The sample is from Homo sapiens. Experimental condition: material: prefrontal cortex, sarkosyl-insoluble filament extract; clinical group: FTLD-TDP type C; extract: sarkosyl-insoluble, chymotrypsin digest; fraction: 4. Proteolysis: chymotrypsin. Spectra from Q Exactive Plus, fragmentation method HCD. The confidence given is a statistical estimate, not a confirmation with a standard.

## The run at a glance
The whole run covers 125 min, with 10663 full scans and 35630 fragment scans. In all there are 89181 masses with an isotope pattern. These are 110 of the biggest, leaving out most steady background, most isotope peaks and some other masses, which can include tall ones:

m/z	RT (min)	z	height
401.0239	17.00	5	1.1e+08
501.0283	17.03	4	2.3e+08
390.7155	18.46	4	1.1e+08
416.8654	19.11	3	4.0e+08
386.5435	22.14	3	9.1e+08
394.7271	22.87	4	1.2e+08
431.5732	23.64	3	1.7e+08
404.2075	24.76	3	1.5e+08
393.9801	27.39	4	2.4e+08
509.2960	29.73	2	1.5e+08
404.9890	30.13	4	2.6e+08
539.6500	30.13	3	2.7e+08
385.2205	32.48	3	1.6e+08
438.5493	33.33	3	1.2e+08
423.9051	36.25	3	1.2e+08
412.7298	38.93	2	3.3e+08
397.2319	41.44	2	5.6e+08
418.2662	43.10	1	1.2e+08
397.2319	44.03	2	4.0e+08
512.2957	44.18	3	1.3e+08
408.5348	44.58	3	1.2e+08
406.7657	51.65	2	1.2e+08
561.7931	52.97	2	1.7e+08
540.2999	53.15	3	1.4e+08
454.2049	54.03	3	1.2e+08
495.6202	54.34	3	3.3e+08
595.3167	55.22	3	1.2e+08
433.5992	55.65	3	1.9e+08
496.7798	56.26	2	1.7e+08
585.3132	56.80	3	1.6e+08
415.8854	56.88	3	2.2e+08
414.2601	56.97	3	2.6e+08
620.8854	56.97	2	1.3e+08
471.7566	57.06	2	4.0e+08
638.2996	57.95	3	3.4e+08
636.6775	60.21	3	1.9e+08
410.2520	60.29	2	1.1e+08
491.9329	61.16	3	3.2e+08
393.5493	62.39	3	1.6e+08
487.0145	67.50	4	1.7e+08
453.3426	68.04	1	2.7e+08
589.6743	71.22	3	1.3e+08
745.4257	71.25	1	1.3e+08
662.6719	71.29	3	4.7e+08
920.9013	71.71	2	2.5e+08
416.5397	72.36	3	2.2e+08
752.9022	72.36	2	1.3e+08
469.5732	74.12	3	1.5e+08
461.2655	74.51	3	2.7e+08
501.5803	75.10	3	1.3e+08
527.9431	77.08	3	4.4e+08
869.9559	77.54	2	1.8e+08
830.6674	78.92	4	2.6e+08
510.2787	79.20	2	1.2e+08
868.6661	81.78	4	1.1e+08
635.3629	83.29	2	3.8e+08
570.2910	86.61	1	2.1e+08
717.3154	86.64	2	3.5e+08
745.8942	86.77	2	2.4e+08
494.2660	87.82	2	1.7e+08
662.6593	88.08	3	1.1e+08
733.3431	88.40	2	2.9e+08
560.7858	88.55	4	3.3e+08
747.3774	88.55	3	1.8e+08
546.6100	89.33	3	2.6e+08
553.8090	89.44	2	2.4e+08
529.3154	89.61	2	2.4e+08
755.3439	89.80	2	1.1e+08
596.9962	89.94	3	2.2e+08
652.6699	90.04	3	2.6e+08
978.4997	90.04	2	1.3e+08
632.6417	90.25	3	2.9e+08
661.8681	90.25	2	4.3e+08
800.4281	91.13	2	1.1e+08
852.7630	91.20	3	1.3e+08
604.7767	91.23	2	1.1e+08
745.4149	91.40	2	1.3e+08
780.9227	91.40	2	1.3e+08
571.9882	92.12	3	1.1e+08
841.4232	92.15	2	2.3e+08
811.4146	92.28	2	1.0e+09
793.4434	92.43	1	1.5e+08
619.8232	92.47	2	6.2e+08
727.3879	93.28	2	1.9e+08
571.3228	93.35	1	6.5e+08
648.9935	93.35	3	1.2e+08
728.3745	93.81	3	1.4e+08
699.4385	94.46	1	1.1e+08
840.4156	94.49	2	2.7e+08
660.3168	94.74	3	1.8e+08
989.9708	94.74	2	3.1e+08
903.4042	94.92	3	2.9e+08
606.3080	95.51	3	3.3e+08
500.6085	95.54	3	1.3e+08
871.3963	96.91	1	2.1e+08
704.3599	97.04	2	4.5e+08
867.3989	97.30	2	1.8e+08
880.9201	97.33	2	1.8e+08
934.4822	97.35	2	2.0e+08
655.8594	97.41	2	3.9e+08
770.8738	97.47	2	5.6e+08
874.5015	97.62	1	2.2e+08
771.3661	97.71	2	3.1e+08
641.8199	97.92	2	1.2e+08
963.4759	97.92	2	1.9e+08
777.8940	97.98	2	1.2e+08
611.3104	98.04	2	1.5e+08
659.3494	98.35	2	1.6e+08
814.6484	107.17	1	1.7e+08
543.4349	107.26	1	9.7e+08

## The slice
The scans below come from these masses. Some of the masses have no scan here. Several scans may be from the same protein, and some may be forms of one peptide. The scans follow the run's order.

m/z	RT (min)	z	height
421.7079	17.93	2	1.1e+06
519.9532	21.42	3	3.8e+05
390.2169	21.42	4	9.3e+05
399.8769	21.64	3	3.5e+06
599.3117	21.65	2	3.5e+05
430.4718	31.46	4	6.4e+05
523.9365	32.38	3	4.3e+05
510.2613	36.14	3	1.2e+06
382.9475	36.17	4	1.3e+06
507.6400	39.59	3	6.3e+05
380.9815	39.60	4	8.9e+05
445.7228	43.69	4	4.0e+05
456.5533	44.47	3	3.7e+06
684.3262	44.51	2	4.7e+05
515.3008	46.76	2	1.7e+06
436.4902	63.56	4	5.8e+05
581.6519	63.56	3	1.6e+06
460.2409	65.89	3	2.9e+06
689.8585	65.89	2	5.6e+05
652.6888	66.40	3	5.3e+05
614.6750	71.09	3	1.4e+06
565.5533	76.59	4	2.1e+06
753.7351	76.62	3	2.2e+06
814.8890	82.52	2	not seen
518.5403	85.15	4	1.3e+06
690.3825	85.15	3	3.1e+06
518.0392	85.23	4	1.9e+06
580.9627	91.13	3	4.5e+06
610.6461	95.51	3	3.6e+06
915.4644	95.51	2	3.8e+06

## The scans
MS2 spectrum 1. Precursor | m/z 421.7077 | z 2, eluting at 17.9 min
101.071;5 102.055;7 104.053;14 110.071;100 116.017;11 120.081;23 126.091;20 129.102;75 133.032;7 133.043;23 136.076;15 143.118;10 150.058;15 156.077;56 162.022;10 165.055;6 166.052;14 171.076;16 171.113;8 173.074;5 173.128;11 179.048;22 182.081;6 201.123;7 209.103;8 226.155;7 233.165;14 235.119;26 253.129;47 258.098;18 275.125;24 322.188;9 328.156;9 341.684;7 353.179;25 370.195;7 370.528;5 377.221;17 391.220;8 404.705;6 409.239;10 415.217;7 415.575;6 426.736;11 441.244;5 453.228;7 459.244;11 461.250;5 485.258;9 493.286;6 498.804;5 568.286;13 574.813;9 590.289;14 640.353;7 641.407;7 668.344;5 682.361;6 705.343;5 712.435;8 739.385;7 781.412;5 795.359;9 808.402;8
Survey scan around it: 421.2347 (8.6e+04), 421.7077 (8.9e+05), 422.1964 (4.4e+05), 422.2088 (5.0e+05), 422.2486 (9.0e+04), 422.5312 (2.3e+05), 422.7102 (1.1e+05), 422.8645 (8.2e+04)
Shortlist:
1. HHALMPH: secure
Source protein: NADH dehydrogenase [ubiquinone] 1 alpha subcomplex subunit 9, mitochondrial (NDUFA9, Q16795)
Peak labels:
mz,ion
156.077,y1
253.129,y2
568.286,y5
705.343,y6
353.179,y6++
275.125,b2
459.244,b4
590.289,b5
235.119,y2-H2O
328.156,b3-H2O
322.188,HAL internal
453.228,HALM internal
104.053,imm M
110.071,imm H

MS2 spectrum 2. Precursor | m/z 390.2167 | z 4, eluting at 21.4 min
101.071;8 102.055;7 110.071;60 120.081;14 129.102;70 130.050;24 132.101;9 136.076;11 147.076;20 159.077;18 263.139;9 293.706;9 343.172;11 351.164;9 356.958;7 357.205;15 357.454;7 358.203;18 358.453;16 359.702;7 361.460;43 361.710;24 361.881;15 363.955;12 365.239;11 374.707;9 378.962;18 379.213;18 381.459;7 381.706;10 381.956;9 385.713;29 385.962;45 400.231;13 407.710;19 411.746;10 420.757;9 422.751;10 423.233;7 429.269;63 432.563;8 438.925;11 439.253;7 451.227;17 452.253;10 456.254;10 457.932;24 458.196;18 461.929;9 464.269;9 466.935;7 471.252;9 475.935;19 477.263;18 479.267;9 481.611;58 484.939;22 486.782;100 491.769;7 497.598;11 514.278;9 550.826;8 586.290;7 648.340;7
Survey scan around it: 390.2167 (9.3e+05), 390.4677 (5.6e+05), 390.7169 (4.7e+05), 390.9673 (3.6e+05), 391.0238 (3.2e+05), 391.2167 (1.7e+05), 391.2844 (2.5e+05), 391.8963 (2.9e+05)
Shortlist:
1. DARDKDSIRRVVQ: secure
Source protein: NADH dehydrogenase [ubiquinone] 1 alpha subcomplex subunit 9, mitochondrial (NDUFA9, Q16795)
Peak labels:
mz,ion
147.076,y1
429.269,y7++
486.782,y8++
550.826,y9++
457.932,y11+++
481.611,y12+++
361.460,y12++++
343.172,b3
458.196,b4
586.290,b5
351.164,b6++
451.227,b8++
130.050,y1-NH3
420.757,y7-NH3++
648.340,b11-NH3++
159.077,a2
385.713,p-H2O++++
385.962,p-NH3++++
400.231,RDK internal
101.071,imm Q
361.710,y12++++ 13C

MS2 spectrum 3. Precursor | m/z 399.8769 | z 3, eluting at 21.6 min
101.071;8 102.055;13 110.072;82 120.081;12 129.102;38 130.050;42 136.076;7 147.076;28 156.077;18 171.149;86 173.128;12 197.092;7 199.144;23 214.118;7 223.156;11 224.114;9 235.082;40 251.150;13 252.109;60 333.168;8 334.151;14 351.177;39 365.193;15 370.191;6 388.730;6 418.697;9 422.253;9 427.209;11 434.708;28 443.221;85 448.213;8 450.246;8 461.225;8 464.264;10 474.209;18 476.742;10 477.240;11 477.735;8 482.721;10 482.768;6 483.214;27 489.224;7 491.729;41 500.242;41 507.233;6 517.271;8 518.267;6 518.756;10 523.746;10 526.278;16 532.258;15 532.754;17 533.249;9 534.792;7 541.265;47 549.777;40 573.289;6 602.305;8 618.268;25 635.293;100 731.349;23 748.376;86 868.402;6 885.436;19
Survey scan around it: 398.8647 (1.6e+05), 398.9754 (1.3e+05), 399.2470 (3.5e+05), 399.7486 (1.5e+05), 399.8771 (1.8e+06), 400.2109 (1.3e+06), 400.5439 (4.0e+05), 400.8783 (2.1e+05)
Shortlist:
1. VVNHLGRMGSQ: secure
Source protein: NADH dehydrogenase [ubiquinone] 1 alpha subcomplex subunit 9, mitochondrial (NDUFA9, Q16795)
Peak labels:
mz,ion
147.076,y1
635.293,y6
748.376,y7
885.436,y8
443.221,y8++
500.242,y9++
549.777,y10++
199.144,b2
450.246,b4
388.730,b7++
526.278,b10++
130.050,y1-NH3
618.268,y6-NH3
731.349,y7-NH3
868.402,y8-NH3
434.708,y8-NH3++
491.729,y9-NH3++
541.265,y10-NH3++
517.271,b10-H2O++
171.149,a2
422.253,a4
214.118,VN internal
223.156,HL-CO internal
224.114,NH-CO internal
251.150,HL internal
252.109,NH internal
351.177,VNH internal
365.193,NHL internal
464.264,VNHL internal
101.071,imm Q
110.072,imm H

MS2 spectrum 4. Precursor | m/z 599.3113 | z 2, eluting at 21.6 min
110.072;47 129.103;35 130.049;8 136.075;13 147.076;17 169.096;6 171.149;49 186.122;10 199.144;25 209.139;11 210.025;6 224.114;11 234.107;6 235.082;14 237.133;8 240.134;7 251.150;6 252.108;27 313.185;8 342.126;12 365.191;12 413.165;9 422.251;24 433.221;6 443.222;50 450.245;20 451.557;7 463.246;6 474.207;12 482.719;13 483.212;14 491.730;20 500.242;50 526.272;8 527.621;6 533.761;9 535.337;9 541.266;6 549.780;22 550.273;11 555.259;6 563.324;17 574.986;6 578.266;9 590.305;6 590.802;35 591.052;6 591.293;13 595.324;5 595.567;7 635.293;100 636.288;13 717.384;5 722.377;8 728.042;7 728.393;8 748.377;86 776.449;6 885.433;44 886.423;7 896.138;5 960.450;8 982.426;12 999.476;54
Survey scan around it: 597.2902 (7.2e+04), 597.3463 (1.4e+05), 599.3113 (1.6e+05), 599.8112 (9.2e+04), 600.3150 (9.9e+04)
Same neutral mass as scan 3, at another charge and at about the same time. Shared peaks include that scan's b10++, y1, y6, y7, y8, y8++, y9++ and y10++.
Shortlist:
1. VVNHLGRMGSQ: secure
Source protein: NADH dehydrogenase [ubiquinone] 1 alpha subcomplex subunit 9, mitochondrial (NDUFA9, Q16795)
Peak labels:
mz,ion
147.076,y1
234.107,y2
578.266,y5
635.293,y6
748.377,y7
885.433,y8
443.222,y8++
999.476,y9
500.242,y9++
549.780,y10++
199.144,b2
313.185,b3
450.245,b4
563.324,b5
776.449,b7
526.272,b10++
130.049,y1-NH3
491.730,y9-NH3++
541.266,y10-NH3++
433.221,b4-NH3
171.149,a2
422.251,a4
535.337,a5
590.305,p-H2O++
590.802,p-NH3++
224.114,NH-CO internal
251.150,HL internal
252.108,NH internal
365.191,NHL internal
110.072,imm H

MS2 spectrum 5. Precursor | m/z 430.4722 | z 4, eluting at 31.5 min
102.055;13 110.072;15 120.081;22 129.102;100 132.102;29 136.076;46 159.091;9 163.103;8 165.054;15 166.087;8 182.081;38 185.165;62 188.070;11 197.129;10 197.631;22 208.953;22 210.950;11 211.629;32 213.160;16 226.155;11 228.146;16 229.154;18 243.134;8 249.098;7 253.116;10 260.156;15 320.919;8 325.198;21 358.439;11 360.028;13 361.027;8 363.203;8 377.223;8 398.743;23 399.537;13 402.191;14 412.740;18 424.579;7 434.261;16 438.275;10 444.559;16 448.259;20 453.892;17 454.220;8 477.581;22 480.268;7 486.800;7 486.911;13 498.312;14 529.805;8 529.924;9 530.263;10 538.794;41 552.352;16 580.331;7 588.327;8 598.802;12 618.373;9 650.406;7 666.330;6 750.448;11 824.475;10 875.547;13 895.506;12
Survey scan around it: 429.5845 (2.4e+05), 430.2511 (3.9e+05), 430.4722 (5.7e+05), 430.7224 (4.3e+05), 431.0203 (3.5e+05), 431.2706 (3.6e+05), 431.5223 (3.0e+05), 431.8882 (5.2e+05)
Shortlist: no reliable match

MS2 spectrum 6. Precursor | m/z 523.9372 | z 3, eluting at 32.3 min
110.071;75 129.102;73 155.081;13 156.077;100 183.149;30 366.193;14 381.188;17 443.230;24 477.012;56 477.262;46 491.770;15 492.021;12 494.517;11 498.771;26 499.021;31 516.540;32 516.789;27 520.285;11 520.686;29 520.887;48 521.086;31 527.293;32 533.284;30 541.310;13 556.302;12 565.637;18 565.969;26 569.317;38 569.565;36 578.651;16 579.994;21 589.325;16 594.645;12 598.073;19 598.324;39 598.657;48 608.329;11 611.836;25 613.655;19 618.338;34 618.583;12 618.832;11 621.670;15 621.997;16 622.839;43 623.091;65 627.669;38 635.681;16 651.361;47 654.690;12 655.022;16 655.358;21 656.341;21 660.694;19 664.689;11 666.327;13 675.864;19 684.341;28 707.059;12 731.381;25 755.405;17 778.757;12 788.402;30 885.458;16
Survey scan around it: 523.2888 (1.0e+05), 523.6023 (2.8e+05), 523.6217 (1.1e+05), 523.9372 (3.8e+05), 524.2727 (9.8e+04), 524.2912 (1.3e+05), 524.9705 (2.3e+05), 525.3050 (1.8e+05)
Shortlist:
1. QRQPSSPGPTPRNF selected as M+1: probable
Source protein: Alpha-1-syntrophin (SNTA1, Q13424)
Peak labels:
mz,ion
533.284,y4
731.381,y6
366.193,y6++
788.402,y7
885.458,y8
443.230,y8++
684.341,b6
666.327,b6-H2O
656.341,a6

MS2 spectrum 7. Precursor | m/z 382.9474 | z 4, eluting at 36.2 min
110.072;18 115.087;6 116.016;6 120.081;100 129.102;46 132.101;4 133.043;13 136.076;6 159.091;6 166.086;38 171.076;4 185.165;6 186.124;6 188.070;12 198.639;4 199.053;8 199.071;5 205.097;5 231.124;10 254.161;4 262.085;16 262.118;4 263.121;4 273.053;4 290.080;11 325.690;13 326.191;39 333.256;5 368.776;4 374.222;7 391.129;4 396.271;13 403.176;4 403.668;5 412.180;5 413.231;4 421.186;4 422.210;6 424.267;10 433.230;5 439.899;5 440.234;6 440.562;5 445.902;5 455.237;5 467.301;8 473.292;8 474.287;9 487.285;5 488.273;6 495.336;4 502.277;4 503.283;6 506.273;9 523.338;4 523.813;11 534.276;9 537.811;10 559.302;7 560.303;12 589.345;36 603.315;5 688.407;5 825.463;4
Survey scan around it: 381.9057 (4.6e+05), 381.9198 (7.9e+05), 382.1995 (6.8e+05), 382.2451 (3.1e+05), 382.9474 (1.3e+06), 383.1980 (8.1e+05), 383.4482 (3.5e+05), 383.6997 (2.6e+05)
Shortlist:
1. C(+57.02)ETGAGKHVPRAVF: secure
Source protein: Tubulin alpha-4A chain (TUBA4A, P68366)
Peak labels:
mz,ion
166.086,y1
589.345,y5
688.407,y6
825.463,y7
290.080,b2
391.129,b3
421.186,b8++
422.210,b12+++
455.237,b13+++
412.180,b8-H2O++
133.043,a1
262.085,a2
186.124,GK internal
254.161,PR internal
424.267,VPRA internal
110.072,imm H
120.081,imm F

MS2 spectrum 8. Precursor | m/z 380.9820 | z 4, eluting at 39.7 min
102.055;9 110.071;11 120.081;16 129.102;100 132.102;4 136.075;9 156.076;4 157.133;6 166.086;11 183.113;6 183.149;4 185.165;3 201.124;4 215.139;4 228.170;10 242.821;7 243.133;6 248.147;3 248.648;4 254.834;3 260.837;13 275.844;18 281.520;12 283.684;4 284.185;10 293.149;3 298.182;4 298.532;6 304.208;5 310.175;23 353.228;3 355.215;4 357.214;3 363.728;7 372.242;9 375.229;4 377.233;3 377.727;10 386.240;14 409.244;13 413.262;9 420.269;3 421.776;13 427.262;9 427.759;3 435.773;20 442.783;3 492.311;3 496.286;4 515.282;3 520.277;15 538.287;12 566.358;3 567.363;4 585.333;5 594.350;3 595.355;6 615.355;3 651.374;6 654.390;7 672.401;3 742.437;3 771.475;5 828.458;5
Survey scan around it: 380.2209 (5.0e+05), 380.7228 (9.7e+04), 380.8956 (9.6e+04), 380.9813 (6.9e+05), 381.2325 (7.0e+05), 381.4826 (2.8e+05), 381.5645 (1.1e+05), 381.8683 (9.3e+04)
Shortlist:
1. KKTGKEVVLEVKY: secure
Source protein: Alpha-1-syntrophin (SNTA1, Q13424)
Peak labels:
mz,ion
310.175,y2
409.244,y3
538.287,y4
651.374,y5
129.102,b2++
672.401,b6
771.475,b7
386.240,b7++
435.773,b8++
492.311,b9++
293.149,y2-NH3
520.277,y4-H2O
654.390,b6-H2O
377.233,b7-H2O++
377.727,b7-NH3++
427.262,b8-NH3++
215.139,LE-CO internal
228.170,VK internal
243.133,LE internal
357.214,KEV internal
102.055,imm E
136.075,imm Y

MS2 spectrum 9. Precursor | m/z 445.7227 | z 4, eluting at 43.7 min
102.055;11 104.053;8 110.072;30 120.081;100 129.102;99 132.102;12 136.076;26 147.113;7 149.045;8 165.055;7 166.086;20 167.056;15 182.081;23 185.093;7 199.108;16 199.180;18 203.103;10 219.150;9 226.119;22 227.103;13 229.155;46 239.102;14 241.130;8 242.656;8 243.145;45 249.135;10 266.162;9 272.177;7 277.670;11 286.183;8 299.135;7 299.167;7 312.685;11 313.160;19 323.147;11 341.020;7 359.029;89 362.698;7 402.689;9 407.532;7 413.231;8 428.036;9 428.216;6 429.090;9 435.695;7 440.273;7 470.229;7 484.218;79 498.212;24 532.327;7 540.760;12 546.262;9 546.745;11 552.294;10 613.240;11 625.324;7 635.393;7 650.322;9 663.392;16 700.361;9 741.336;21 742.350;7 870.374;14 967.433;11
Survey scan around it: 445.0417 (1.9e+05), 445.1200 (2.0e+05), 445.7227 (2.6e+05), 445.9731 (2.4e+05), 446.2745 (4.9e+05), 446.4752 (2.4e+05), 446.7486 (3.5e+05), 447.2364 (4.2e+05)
Shortlist:
1. KHFVGMLPEKDC(+57.02)RY: secure
Source protein: Destrin (DSTN, P60981)
Peak labels:
mz,ion
182.081,y1
498.212,y3
613.240,y4
741.336,y5
870.374,y6
435.695,y6++
967.433,y7
484.218,y7++
323.147,y7+++
540.760,y8++
266.162,b2
413.231,b3
700.361,b6
249.135,b2-NH3
552.294,b5-NH3
102.055,imm E
104.053,imm M
110.072,imm H
120.081,imm F
136.076,imm Y

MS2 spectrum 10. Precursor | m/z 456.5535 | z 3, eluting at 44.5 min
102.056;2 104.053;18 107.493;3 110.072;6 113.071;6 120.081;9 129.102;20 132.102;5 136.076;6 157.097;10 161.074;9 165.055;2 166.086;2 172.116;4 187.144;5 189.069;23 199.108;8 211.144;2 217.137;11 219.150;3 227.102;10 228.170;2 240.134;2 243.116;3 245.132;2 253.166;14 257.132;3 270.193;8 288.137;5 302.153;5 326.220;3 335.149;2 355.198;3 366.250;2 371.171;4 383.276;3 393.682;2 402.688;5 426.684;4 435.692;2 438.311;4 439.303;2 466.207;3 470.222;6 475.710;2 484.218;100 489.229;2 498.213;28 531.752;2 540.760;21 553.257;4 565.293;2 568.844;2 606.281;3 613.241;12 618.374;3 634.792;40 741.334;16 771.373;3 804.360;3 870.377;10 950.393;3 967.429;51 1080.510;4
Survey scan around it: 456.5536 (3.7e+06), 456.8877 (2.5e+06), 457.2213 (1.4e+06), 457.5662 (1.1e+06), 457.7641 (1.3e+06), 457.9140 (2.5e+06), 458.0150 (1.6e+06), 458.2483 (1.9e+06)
Compared with scan 9, the neutral mass is about 412.22 Da lighter. The peaks in common include scan 9's y3, y4, y5, y6, y6++, y7, y7++ and y8++. Moved by the same mass: scan 9's b6 to 288.137 (b3 here).
Shortlist:
1. VGMLPEKDC(+57.02)RY: secure
Source protein: Destrin (DSTN, P60981)
Peak labels:
mz,ion
498.213,y3
613.241,y4
741.334,y5
371.171,y5++
870.377,y6
435.692,y6++
967.429,y7
484.218,y7++
1080.510,y8
540.760,y8++
606.281,y9++
634.792,y10++
157.097,b2
288.137,b3
426.684,y6-H2O++
475.710,y7-NH3++
531.752,y8-H2O++
129.102,a2
161.074,GM-CO internal
189.069,GM internal
199.108,PE-CO internal
211.144,LP internal
217.137,ML-CO internal
227.102,PE internal
245.132,ML internal
302.153,GML internal
355.198,PEK internal
470.222,PEKD internal
102.056,imm E
104.053,imm M
136.076,imm Y

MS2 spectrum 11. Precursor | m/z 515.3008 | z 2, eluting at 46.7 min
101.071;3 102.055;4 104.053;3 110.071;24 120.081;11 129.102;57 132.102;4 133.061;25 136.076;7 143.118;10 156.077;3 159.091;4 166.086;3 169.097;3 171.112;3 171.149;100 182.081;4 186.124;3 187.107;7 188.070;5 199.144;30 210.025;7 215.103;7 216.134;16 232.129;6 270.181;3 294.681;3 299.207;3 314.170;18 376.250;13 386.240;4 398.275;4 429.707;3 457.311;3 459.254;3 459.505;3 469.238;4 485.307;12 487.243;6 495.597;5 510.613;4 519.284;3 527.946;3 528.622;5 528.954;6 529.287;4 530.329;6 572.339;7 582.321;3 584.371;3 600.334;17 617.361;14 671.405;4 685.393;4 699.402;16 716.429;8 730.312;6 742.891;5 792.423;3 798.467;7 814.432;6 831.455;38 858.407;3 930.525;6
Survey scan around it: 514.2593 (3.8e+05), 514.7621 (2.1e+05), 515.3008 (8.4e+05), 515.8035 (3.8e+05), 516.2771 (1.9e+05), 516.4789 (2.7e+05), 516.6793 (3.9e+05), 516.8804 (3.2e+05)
Shortlist:
1. VVDVSKGIVN: secure
Source protein: NADH dehydrogenase [ubiquinone] 1 alpha subcomplex subunit 9, mitochondrial (NDUFA9, Q16795)
Peak labels:
mz,ion
133.061,y1
232.129,y2
530.329,y5
617.361,y6
716.429,y7
831.455,y8
930.525,y9
199.144,b2
314.170,b3
685.393,b7
798.467,b8
215.103,y2-NH3
600.334,y6-NH3
699.402,y7-NH3
814.432,y8-NH3
171.149,a2
143.118,GI-CO internal
169.097,VS-H2O internal
171.112,GI internal
186.124,KG internal
187.107,VS internal
216.134,SK internal
270.181,GIV internal
299.207,KGI internal
386.240,SKGI internal
398.275,KGIV internal

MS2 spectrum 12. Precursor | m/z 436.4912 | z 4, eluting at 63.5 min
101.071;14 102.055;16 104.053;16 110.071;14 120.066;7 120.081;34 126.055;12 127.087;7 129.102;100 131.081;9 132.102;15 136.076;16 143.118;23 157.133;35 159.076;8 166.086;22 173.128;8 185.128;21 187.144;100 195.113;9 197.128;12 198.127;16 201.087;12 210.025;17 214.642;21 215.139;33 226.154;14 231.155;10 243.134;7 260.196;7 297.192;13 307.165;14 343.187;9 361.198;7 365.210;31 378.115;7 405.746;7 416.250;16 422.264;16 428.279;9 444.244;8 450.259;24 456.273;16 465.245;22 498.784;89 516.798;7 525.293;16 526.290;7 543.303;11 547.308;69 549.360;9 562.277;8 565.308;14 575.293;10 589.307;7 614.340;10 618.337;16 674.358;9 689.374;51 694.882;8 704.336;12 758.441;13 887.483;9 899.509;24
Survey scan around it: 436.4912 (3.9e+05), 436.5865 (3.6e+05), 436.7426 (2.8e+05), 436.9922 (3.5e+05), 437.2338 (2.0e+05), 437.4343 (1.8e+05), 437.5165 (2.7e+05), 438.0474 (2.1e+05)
Shortlist:
1. RWLSAEIEDVKPAKT: secure
Source protein: NADH dehydrogenase [ubiquinone] 1 alpha subcomplex subunit 9, mitochondrial (NDUFA9, Q16795)
Peak labels:
mz,ion
120.066,y1
416.250,y4
758.441,y7
887.483,y8
444.244,y8++
565.308,y10++
343.187,b2
456.273,b3
543.303,b4
614.340,b5
102.055,y1-H2O
525.293,b4-H2O
428.279,a3

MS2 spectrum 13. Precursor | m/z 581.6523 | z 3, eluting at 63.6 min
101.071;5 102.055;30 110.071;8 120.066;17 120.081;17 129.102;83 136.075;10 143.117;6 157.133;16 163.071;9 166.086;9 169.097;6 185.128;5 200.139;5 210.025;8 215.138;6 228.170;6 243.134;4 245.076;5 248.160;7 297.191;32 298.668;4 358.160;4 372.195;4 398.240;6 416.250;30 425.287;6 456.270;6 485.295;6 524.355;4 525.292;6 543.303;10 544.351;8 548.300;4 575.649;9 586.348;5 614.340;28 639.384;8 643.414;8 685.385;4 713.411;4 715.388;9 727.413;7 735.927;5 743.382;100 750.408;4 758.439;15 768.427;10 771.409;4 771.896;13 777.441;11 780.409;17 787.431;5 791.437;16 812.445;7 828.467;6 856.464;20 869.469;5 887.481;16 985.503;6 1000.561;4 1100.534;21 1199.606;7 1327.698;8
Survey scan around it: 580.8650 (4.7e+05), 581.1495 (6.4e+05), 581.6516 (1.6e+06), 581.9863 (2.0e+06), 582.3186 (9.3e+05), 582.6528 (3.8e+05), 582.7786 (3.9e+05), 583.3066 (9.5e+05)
The same neutral mass as scan 12, in a different charge state and at about the same time. The peaks in common include scan 12's b3, b4, b5, y1, y4, y7 and y8.
Shortlist:
1. RWLSAEIEDVKPAKT: secure
Source protein: NADH dehydrogenase [ubiquinone] 1 alpha subcomplex subunit 9, mitochondrial (NDUFA9, Q16795)
Peak labels:
mz,ion
120.066,y1
248.160,y2
416.250,y4
643.414,y6
758.439,y7
887.481,y8
1000.561,y9
456.270,b3
543.303,b4
614.340,b5
743.382,b6
372.195,b6++
856.464,b7
985.503,b8
1100.534,b9
1199.606,b10
1327.698,b11
812.445,b14++
102.055,y1-H2O
398.240,y4-H2O
869.469,y8-H2O
525.292,b4-H2O
298.668,b5-H2O++
586.348,a5
715.388,a6
828.467,a7
575.649,p-H2O+++
169.097,PA internal
200.139,AK internal
215.138,EI-CO internal
228.170,VK internal
243.134,EI internal
245.076,ED internal
297.191,KPA internal
358.160,IED internal
425.287,KPAK internal

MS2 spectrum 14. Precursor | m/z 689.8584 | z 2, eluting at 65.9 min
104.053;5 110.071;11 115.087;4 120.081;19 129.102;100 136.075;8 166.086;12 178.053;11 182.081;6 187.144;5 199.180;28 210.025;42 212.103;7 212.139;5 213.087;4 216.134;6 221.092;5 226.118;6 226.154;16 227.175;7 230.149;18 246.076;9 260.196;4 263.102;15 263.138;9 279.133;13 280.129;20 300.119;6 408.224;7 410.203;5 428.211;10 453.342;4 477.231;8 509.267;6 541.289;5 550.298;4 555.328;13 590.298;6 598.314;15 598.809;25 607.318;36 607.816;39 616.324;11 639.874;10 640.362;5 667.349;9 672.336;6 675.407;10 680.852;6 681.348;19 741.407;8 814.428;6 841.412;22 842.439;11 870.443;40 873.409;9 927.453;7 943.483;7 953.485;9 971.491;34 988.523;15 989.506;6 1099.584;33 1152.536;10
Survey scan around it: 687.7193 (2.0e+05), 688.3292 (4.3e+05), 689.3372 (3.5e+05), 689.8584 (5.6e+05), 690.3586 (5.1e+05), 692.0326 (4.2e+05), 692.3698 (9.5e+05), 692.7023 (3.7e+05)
Shortlist:
1. LIGRDWETKNF: secure
Source protein: NADH dehydrogenase [ubiquinone] 1 alpha subcomplex subunit 9, mitochondrial (NDUFA9, Q16795)
Peak labels:
mz,ion
166.086,y1
280.129,y2
408.224,y3
509.267,y4
1152.536,y9
227.175,b2
555.328,b5
741.407,b6
870.443,b7
971.491,b8
1099.584,b9
550.298,b9++
607.318,b10++
263.102,y2-NH3
953.485,b8-H2O
541.289,b9-H2O++
598.314,b10-H2O++
598.809,b10-NH3++
199.180,a2
680.852,p-H2O++
681.348,p-NH3++
212.139,TK-H2O internal
230.149,TK internal
120.081,imm F
607.816,b10++ 13C

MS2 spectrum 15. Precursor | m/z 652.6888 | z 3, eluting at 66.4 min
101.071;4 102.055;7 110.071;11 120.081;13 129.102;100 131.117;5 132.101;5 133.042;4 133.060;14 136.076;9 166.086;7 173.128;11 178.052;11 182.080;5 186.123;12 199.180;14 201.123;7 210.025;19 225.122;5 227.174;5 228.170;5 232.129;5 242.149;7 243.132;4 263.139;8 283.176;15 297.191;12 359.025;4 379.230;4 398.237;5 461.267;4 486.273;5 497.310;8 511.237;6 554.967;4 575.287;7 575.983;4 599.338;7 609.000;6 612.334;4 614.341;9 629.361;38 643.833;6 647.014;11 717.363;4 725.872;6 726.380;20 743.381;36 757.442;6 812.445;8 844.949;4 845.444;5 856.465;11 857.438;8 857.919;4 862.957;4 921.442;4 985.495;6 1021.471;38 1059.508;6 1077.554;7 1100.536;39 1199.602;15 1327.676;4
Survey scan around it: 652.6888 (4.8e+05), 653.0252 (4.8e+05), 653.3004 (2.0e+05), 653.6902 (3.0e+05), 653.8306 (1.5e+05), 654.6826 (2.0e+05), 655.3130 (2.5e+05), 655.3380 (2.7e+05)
Relative to scan 13, this peptide measures about 213.11 Da heavier. The peaks in common include that scan's b5, b6, b7, b9, b10 and b14++. Shifted by that mass: scan 13's y2 to 461.267 (y4 here), y4 to 629.361 (y6 here).
Shortlist:
1. RWLSAEIEDVKPAKTVN: secure
Source protein: NADH dehydrogenase [ubiquinone] 1 alpha subcomplex subunit 9, mitochondrial (NDUFA9, Q16795)
Peak labels:
mz,ion
133.060,y1
232.129,y2
461.267,y4
629.361,y6
379.230,y7++
486.273,y9++
614.341,b5
743.381,b6
856.465,b7
1100.536,b9
1199.602,b10
812.445,b14++
612.334,y6-NH3
647.014,p-NH3+++
297.191,KPA internal
398.237,PAKT internal
497.310,PAKTV internal
102.055,imm E

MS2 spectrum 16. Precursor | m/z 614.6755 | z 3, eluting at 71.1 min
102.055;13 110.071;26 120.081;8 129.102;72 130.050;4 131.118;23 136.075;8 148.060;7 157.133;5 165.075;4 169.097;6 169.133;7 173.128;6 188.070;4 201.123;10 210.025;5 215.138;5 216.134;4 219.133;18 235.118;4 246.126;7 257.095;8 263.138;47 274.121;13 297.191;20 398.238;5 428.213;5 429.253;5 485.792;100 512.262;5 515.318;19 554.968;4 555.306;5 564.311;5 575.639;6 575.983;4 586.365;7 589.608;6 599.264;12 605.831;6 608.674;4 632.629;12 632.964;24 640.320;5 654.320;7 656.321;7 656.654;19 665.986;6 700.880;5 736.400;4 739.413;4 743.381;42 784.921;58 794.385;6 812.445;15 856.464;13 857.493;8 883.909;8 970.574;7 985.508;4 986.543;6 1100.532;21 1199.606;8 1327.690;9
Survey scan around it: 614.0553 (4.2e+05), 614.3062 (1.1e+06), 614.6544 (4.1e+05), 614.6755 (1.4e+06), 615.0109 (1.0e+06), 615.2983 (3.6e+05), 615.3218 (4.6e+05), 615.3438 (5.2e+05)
Compared with scan 12, the neutral mass is about 99.07 Da heavier. Moved by the same mass: scan 12's y1 to 219.133 (y2 here), y4 to 515.318 (y5 here), y7 to 857.493 (y8 here), y8 to 986.543 (y9 here).
Shortlist:
1. RWLSAEIEDVKPAKTV: probable
Source protein: NADH dehydrogenase [ubiquinone] 1 alpha subcomplex subunit 9, mitochondrial (NDUFA9, Q16795)
Peak labels:
mz,ion
219.133,y2
515.318,y5
857.493,y8
429.253,y8++
986.543,y9
743.381,b6
856.464,b7
985.508,b8
1100.532,b9
1199.606,b10
1327.690,b11
812.445,b14++
201.123,y2-H2O
605.831,y11-H2O++
608.674,p-H2O+++
297.191,KPA internal
398.238,PAKT internal
102.055,imm E

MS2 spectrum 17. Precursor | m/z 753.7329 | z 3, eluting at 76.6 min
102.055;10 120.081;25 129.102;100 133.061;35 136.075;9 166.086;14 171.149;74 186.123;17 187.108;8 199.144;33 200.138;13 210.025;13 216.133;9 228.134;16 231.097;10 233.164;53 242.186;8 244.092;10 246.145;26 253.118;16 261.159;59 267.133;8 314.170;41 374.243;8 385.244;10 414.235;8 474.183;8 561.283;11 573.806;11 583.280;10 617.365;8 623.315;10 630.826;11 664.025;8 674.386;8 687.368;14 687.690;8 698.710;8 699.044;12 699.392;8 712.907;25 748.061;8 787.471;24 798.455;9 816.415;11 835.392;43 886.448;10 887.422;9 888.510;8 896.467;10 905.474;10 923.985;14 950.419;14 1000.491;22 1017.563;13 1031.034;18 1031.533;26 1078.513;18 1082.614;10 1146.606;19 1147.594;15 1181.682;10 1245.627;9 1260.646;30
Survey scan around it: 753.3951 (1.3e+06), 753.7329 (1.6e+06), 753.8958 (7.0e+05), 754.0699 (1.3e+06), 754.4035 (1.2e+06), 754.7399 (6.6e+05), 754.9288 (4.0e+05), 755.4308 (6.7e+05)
Shortlist:
1. VVDVSKGIVNAVKDPDANGKSF: probable
Source protein: NADH dehydrogenase [ubiquinone] 1 alpha subcomplex subunit 9, mitochondrial (NDUFA9, Q16795)
Peak labels:
mz,ion
166.086,y1
253.118,y2
623.315,y6
835.392,y8
950.419,y9
1078.513,y10
816.415,y16++
923.985,y18++
1031.034,y20++
687.690,y20+++
199.144,b2
314.170,b3
1082.614,b11
1181.682,b12
712.907,b14++
171.149,a2
748.061,p-NH3+++
414.235,AVKD internal
583.280,PDANGK internal
120.081,imm F
1031.533,y20++ 13C

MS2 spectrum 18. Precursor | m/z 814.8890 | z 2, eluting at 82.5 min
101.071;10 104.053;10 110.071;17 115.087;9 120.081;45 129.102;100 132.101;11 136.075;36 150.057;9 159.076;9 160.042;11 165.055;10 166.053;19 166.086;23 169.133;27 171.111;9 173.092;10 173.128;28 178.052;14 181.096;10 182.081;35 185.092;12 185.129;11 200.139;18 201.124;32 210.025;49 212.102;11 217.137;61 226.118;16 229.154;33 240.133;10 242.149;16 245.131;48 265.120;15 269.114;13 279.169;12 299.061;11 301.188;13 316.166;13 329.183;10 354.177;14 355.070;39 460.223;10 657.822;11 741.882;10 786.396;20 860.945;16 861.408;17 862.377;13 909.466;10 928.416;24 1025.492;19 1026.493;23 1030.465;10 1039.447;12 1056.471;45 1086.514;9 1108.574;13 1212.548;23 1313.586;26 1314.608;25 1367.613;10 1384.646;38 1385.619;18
Shortlist:
1. IMATGVQDFNRTEF: probable
Source protein: GRAM domain-containing protein 4 (GRAMD4, Q6IC98)
Peak labels:
mz,ion
166.086,y1
928.416,y7
1056.471,y8
1212.548,y10
1384.646,y12
245.131,b2
316.166,b3
1039.447,y8-NH3
1367.613,y12-NH3
217.137,a2
329.183,ATGV internal
101.071,imm Q
104.053,imm M
120.081,imm F

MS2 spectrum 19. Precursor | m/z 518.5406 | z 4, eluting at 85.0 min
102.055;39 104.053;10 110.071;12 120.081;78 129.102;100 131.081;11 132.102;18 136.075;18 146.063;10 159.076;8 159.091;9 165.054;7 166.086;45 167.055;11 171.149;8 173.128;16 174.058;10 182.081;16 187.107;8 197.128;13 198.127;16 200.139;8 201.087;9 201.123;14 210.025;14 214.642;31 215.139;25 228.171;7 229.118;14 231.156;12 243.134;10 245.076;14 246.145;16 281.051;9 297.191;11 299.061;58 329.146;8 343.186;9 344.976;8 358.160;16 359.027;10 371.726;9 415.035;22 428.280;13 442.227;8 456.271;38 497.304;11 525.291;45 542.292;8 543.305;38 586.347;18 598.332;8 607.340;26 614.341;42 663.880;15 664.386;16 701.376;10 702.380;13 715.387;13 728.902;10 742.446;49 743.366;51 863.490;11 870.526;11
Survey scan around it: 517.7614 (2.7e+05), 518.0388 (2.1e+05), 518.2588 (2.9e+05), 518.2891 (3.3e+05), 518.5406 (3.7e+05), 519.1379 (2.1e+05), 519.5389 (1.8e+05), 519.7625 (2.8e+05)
Shortlist:
1. RWLSAEIEDVKPAKTVNI selected as M+2: secure
Source protein: NADH dehydrogenase [ubiquinone] 1 alpha subcomplex subunit 9, mitochondrial (NDUFA9, Q16795)
Peak labels:
mz,ion
132.102,y1
246.145,y2
742.446,y7
371.726,y7++
607.340,y11++
663.880,y12++
343.186,b2
456.271,b3
543.305,b4
614.341,b5
229.118,y2-NH3
598.332,y11-H2O++
525.291,b4-H2O
428.280,a3
586.347,a5
297.191,KPA internal
358.160,IED internal
497.304,PAKTV internal
102.055,imm E
159.091,imm W
664.386,y12++ 13C

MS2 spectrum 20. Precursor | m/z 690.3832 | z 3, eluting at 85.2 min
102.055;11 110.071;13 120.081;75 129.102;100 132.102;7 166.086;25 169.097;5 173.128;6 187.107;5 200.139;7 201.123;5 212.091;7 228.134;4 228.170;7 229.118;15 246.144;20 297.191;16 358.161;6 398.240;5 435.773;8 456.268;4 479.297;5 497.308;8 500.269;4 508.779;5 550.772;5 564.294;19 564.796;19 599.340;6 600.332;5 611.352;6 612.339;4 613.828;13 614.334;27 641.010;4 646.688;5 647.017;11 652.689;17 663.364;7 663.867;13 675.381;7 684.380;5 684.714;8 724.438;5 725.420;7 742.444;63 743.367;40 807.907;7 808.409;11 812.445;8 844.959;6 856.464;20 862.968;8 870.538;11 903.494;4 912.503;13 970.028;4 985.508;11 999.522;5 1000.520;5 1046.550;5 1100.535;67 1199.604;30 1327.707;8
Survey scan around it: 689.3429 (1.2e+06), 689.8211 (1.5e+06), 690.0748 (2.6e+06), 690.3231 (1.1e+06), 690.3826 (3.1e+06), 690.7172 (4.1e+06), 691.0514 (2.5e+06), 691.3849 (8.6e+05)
Relative to scan 15, this peptide measures about 113.08 Da heavier. Recurring here: scan 15's b5, b7, b9, b10 and b14++. Shifted by that mass, divided by the ion's charge: scan 15's y1 to 246.144 (y2 here), y6 to 742.444 (y7 here), y7++ to 435.773 (y8++ here).
Shortlist:
1. RWLSAEIEDVKPAKTVNI: secure
Source protein: NADH dehydrogenase [ubiquinone] 1 alpha subcomplex subunit 9, mitochondrial (NDUFA9, Q16795)
Peak labels:
mz,ion
132.102,y1
246.144,y2
742.444,y7
870.538,y8
435.773,y8++
456.268,b3
614.334,b5
856.464,b7
985.508,b8
1100.535,b9
550.772,b9++
1199.604,b10
1327.707,b11
812.445,b14++
862.968,b15++
912.503,b16++
228.134,y2-H2O
229.118,y2-NH3
724.438,y7-H2O
725.420,y7-NH3
903.494,b16-H2O++
684.380,p-H2O+++
684.714,p-NH3+++
297.191,KPA internal
358.161,IED internal
398.240,PAKT internal
497.308,PAKTV internal
611.352,PAKTVN internal
102.055,imm E

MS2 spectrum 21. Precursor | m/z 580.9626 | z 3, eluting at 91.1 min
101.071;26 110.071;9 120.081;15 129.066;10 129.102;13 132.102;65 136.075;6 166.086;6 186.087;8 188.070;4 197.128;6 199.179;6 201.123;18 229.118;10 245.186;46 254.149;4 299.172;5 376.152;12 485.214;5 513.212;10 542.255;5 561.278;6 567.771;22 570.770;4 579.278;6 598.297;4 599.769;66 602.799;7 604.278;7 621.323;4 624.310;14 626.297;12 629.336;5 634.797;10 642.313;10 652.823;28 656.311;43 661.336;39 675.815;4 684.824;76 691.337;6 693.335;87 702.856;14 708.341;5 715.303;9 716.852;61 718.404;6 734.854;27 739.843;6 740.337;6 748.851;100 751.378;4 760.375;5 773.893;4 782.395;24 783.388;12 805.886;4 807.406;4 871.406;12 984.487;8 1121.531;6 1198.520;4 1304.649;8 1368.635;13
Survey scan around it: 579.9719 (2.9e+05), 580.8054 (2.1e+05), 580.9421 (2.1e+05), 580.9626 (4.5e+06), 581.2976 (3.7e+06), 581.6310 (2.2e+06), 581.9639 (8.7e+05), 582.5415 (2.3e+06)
Shortlist:
1. DIM(+15.99)HLRPM(+15.99)GDLGQLL: secure
Source protein: NADH dehydrogenase [ubiquinone] 1 alpha subcomplex subunit 9, mitochondrial (NDUFA9, Q16795)
Peak labels:
mz,ion
132.102,y1
245.186,y2
229.118,b2
376.152,b3
513.212,b4
626.297,b5
782.395,b6
542.255,b9++
1198.520,b10
599.769,b10++
656.311,b11++
1368.635,b12
684.824,b12++
748.851,b13++
675.815,b12-H2O++
739.843,b13-H2O++
740.337,b13-NH3++
201.123,a2
485.214,a4
598.297,a5
186.087,GQ internal
299.172,LGQ internal
101.071,imm Q
110.071,imm H

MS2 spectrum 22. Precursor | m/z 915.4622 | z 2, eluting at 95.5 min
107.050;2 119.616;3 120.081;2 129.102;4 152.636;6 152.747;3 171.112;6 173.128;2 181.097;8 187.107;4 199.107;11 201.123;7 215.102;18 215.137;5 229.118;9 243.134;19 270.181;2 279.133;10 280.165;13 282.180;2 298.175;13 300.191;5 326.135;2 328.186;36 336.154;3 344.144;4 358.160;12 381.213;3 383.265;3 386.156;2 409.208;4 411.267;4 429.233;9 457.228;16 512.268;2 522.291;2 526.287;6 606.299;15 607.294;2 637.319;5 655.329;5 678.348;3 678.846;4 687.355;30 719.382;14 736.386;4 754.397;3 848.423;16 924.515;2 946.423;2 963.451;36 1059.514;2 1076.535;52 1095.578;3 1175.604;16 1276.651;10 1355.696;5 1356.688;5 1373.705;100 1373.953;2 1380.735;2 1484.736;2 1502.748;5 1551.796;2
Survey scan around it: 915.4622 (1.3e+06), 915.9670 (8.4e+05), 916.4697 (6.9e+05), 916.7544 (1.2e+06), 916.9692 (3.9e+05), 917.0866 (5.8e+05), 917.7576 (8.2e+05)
Shortlist:
1. VDLEPTVIDEIRNGPY: secure
Source protein: Tubulin alpha-4A chain (TUBA4A, P68366)
Peak labels:
mz,ion
279.133,y2
336.154,y3
606.299,y5
719.382,y6
848.423,y7
963.451,y8
1076.535,y9
1175.604,y10
1276.651,y11
1373.705,y12
687.355,y12++
1502.748,y13
215.102,b2
328.186,b3
457.228,b4
655.329,b6
754.397,b7
1380.735,b12
1551.796,b14
946.423,y8-NH3
1059.514,y9-NH3
1355.696,y12-H2O
1356.688,y12-NH3
678.348,y12-H2O++
678.846,y12-NH3++
1484.736,y13-H2O
637.319,b6-H2O
736.386,b7-H2O
187.107,a2
300.191,a3
429.233,a4
171.112,PT-CO internal
173.128,TV-CO internal
181.097,PT-H2O internal
199.107,PT internal
201.123,TV internal
215.137,LE-CO internal
229.118,DL internal
243.134,LE internal
280.165,PTV-H2O internal
298.175,PTV internal
358.160,DLE internal
526.287,PTVID internal

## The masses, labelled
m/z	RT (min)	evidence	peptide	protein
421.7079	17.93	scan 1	HHALMPH	NDUFA9
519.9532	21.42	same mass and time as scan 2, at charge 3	DARDKDSIRRVVQ	NDUFA9
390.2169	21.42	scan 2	DARDKDSIRRVVQ	NDUFA9
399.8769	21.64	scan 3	VVNHLGRMGSQ	NDUFA9
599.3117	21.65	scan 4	VVNHLGRMGSQ	NDUFA9
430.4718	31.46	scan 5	no label	-
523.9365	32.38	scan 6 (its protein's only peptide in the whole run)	QRQPSSPGPTPRNF selected as M+1	SNTA1 (rests on one peptide)
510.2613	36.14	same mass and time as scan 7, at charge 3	C(+57.02)ETGAGKHVPRAVF	TUBA4A
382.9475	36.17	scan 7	C(+57.02)ETGAGKHVPRAVF	TUBA4A
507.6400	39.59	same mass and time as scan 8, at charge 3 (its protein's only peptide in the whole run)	KKTGKEVVLEVKY	SNTA1 (rests on one peptide)
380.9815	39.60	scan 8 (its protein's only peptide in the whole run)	KKTGKEVVLEVKY	SNTA1 (rests on one peptide)
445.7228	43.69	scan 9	KHFVGMLPEKDC(+57.02)RY	DSTN
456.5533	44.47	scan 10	VGMLPEKDC(+57.02)RY	DSTN
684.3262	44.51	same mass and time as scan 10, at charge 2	VGMLPEKDC(+57.02)RY	DSTN
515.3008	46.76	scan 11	VVDVSKGIVN	NDUFA9
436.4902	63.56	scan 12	RWLSAEIEDVKPAKT	NDUFA9
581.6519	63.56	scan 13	RWLSAEIEDVKPAKT	NDUFA9
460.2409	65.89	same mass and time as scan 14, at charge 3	LIGRDWETKNF	NDUFA9
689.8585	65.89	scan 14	LIGRDWETKNF	NDUFA9
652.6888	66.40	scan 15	RWLSAEIEDVKPAKTVN	NDUFA9
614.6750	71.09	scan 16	RWLSAEIEDVKPAKTV	NDUFA9
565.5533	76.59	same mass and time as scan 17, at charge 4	VVDVSKGIVNAVKDPDANGKSF	NDUFA9
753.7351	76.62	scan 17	VVDVSKGIVNAVKDPDANGKSF	NDUFA9
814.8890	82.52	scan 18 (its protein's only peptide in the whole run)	IMATGVQDFNRTEF	GRAMD4 (rests on one peptide)
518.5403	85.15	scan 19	RWLSAEIEDVKPAKTVNI selected as M+2	NDUFA9
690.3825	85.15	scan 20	RWLSAEIEDVKPAKTVNI	NDUFA9
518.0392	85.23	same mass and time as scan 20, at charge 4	RWLSAEIEDVKPAKTVNI	NDUFA9
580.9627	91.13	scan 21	DIM(+15.99)HLRPM(+15.99)GDLGQLL	NDUFA9
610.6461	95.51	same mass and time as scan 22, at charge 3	VDLEPTVIDEIRNGPY	TUBA4A
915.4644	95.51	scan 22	VDLEPTVIDEIRNGPY	TUBA4A

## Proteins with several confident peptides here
- Scans 1, 2, 3, 4, 11, 12, 13, 14, 15, 16, 17, 19, 20 and 21: 11 peptides of NADH dehydrogenase [ubiquinone] 1 alpha subcomplex subunit 9, mitochondrial (NDUFA9, Q16795). These scans cover residues 37-43, 69-79, 90-104, 109-121, 129-139, 242-263 and 360-377 of its 377 residues.
- Scans 6 and 8: 2 peptides of Alpha-1-syntrophin (SNTA1, Q13424). These scans cover residues 156-168 and 196-209 of its 505 residues.
- Scans 7 and 22: 2 peptides of Tubulin alpha-4A chain (TUBA4A, P68366). These scans cover residues 54-83 of its 448 residues.
- Scans 9 and 10: 2 peptides of Destrin (DSTN, P60981). These scans cover residues 69-82 of its 165 residues.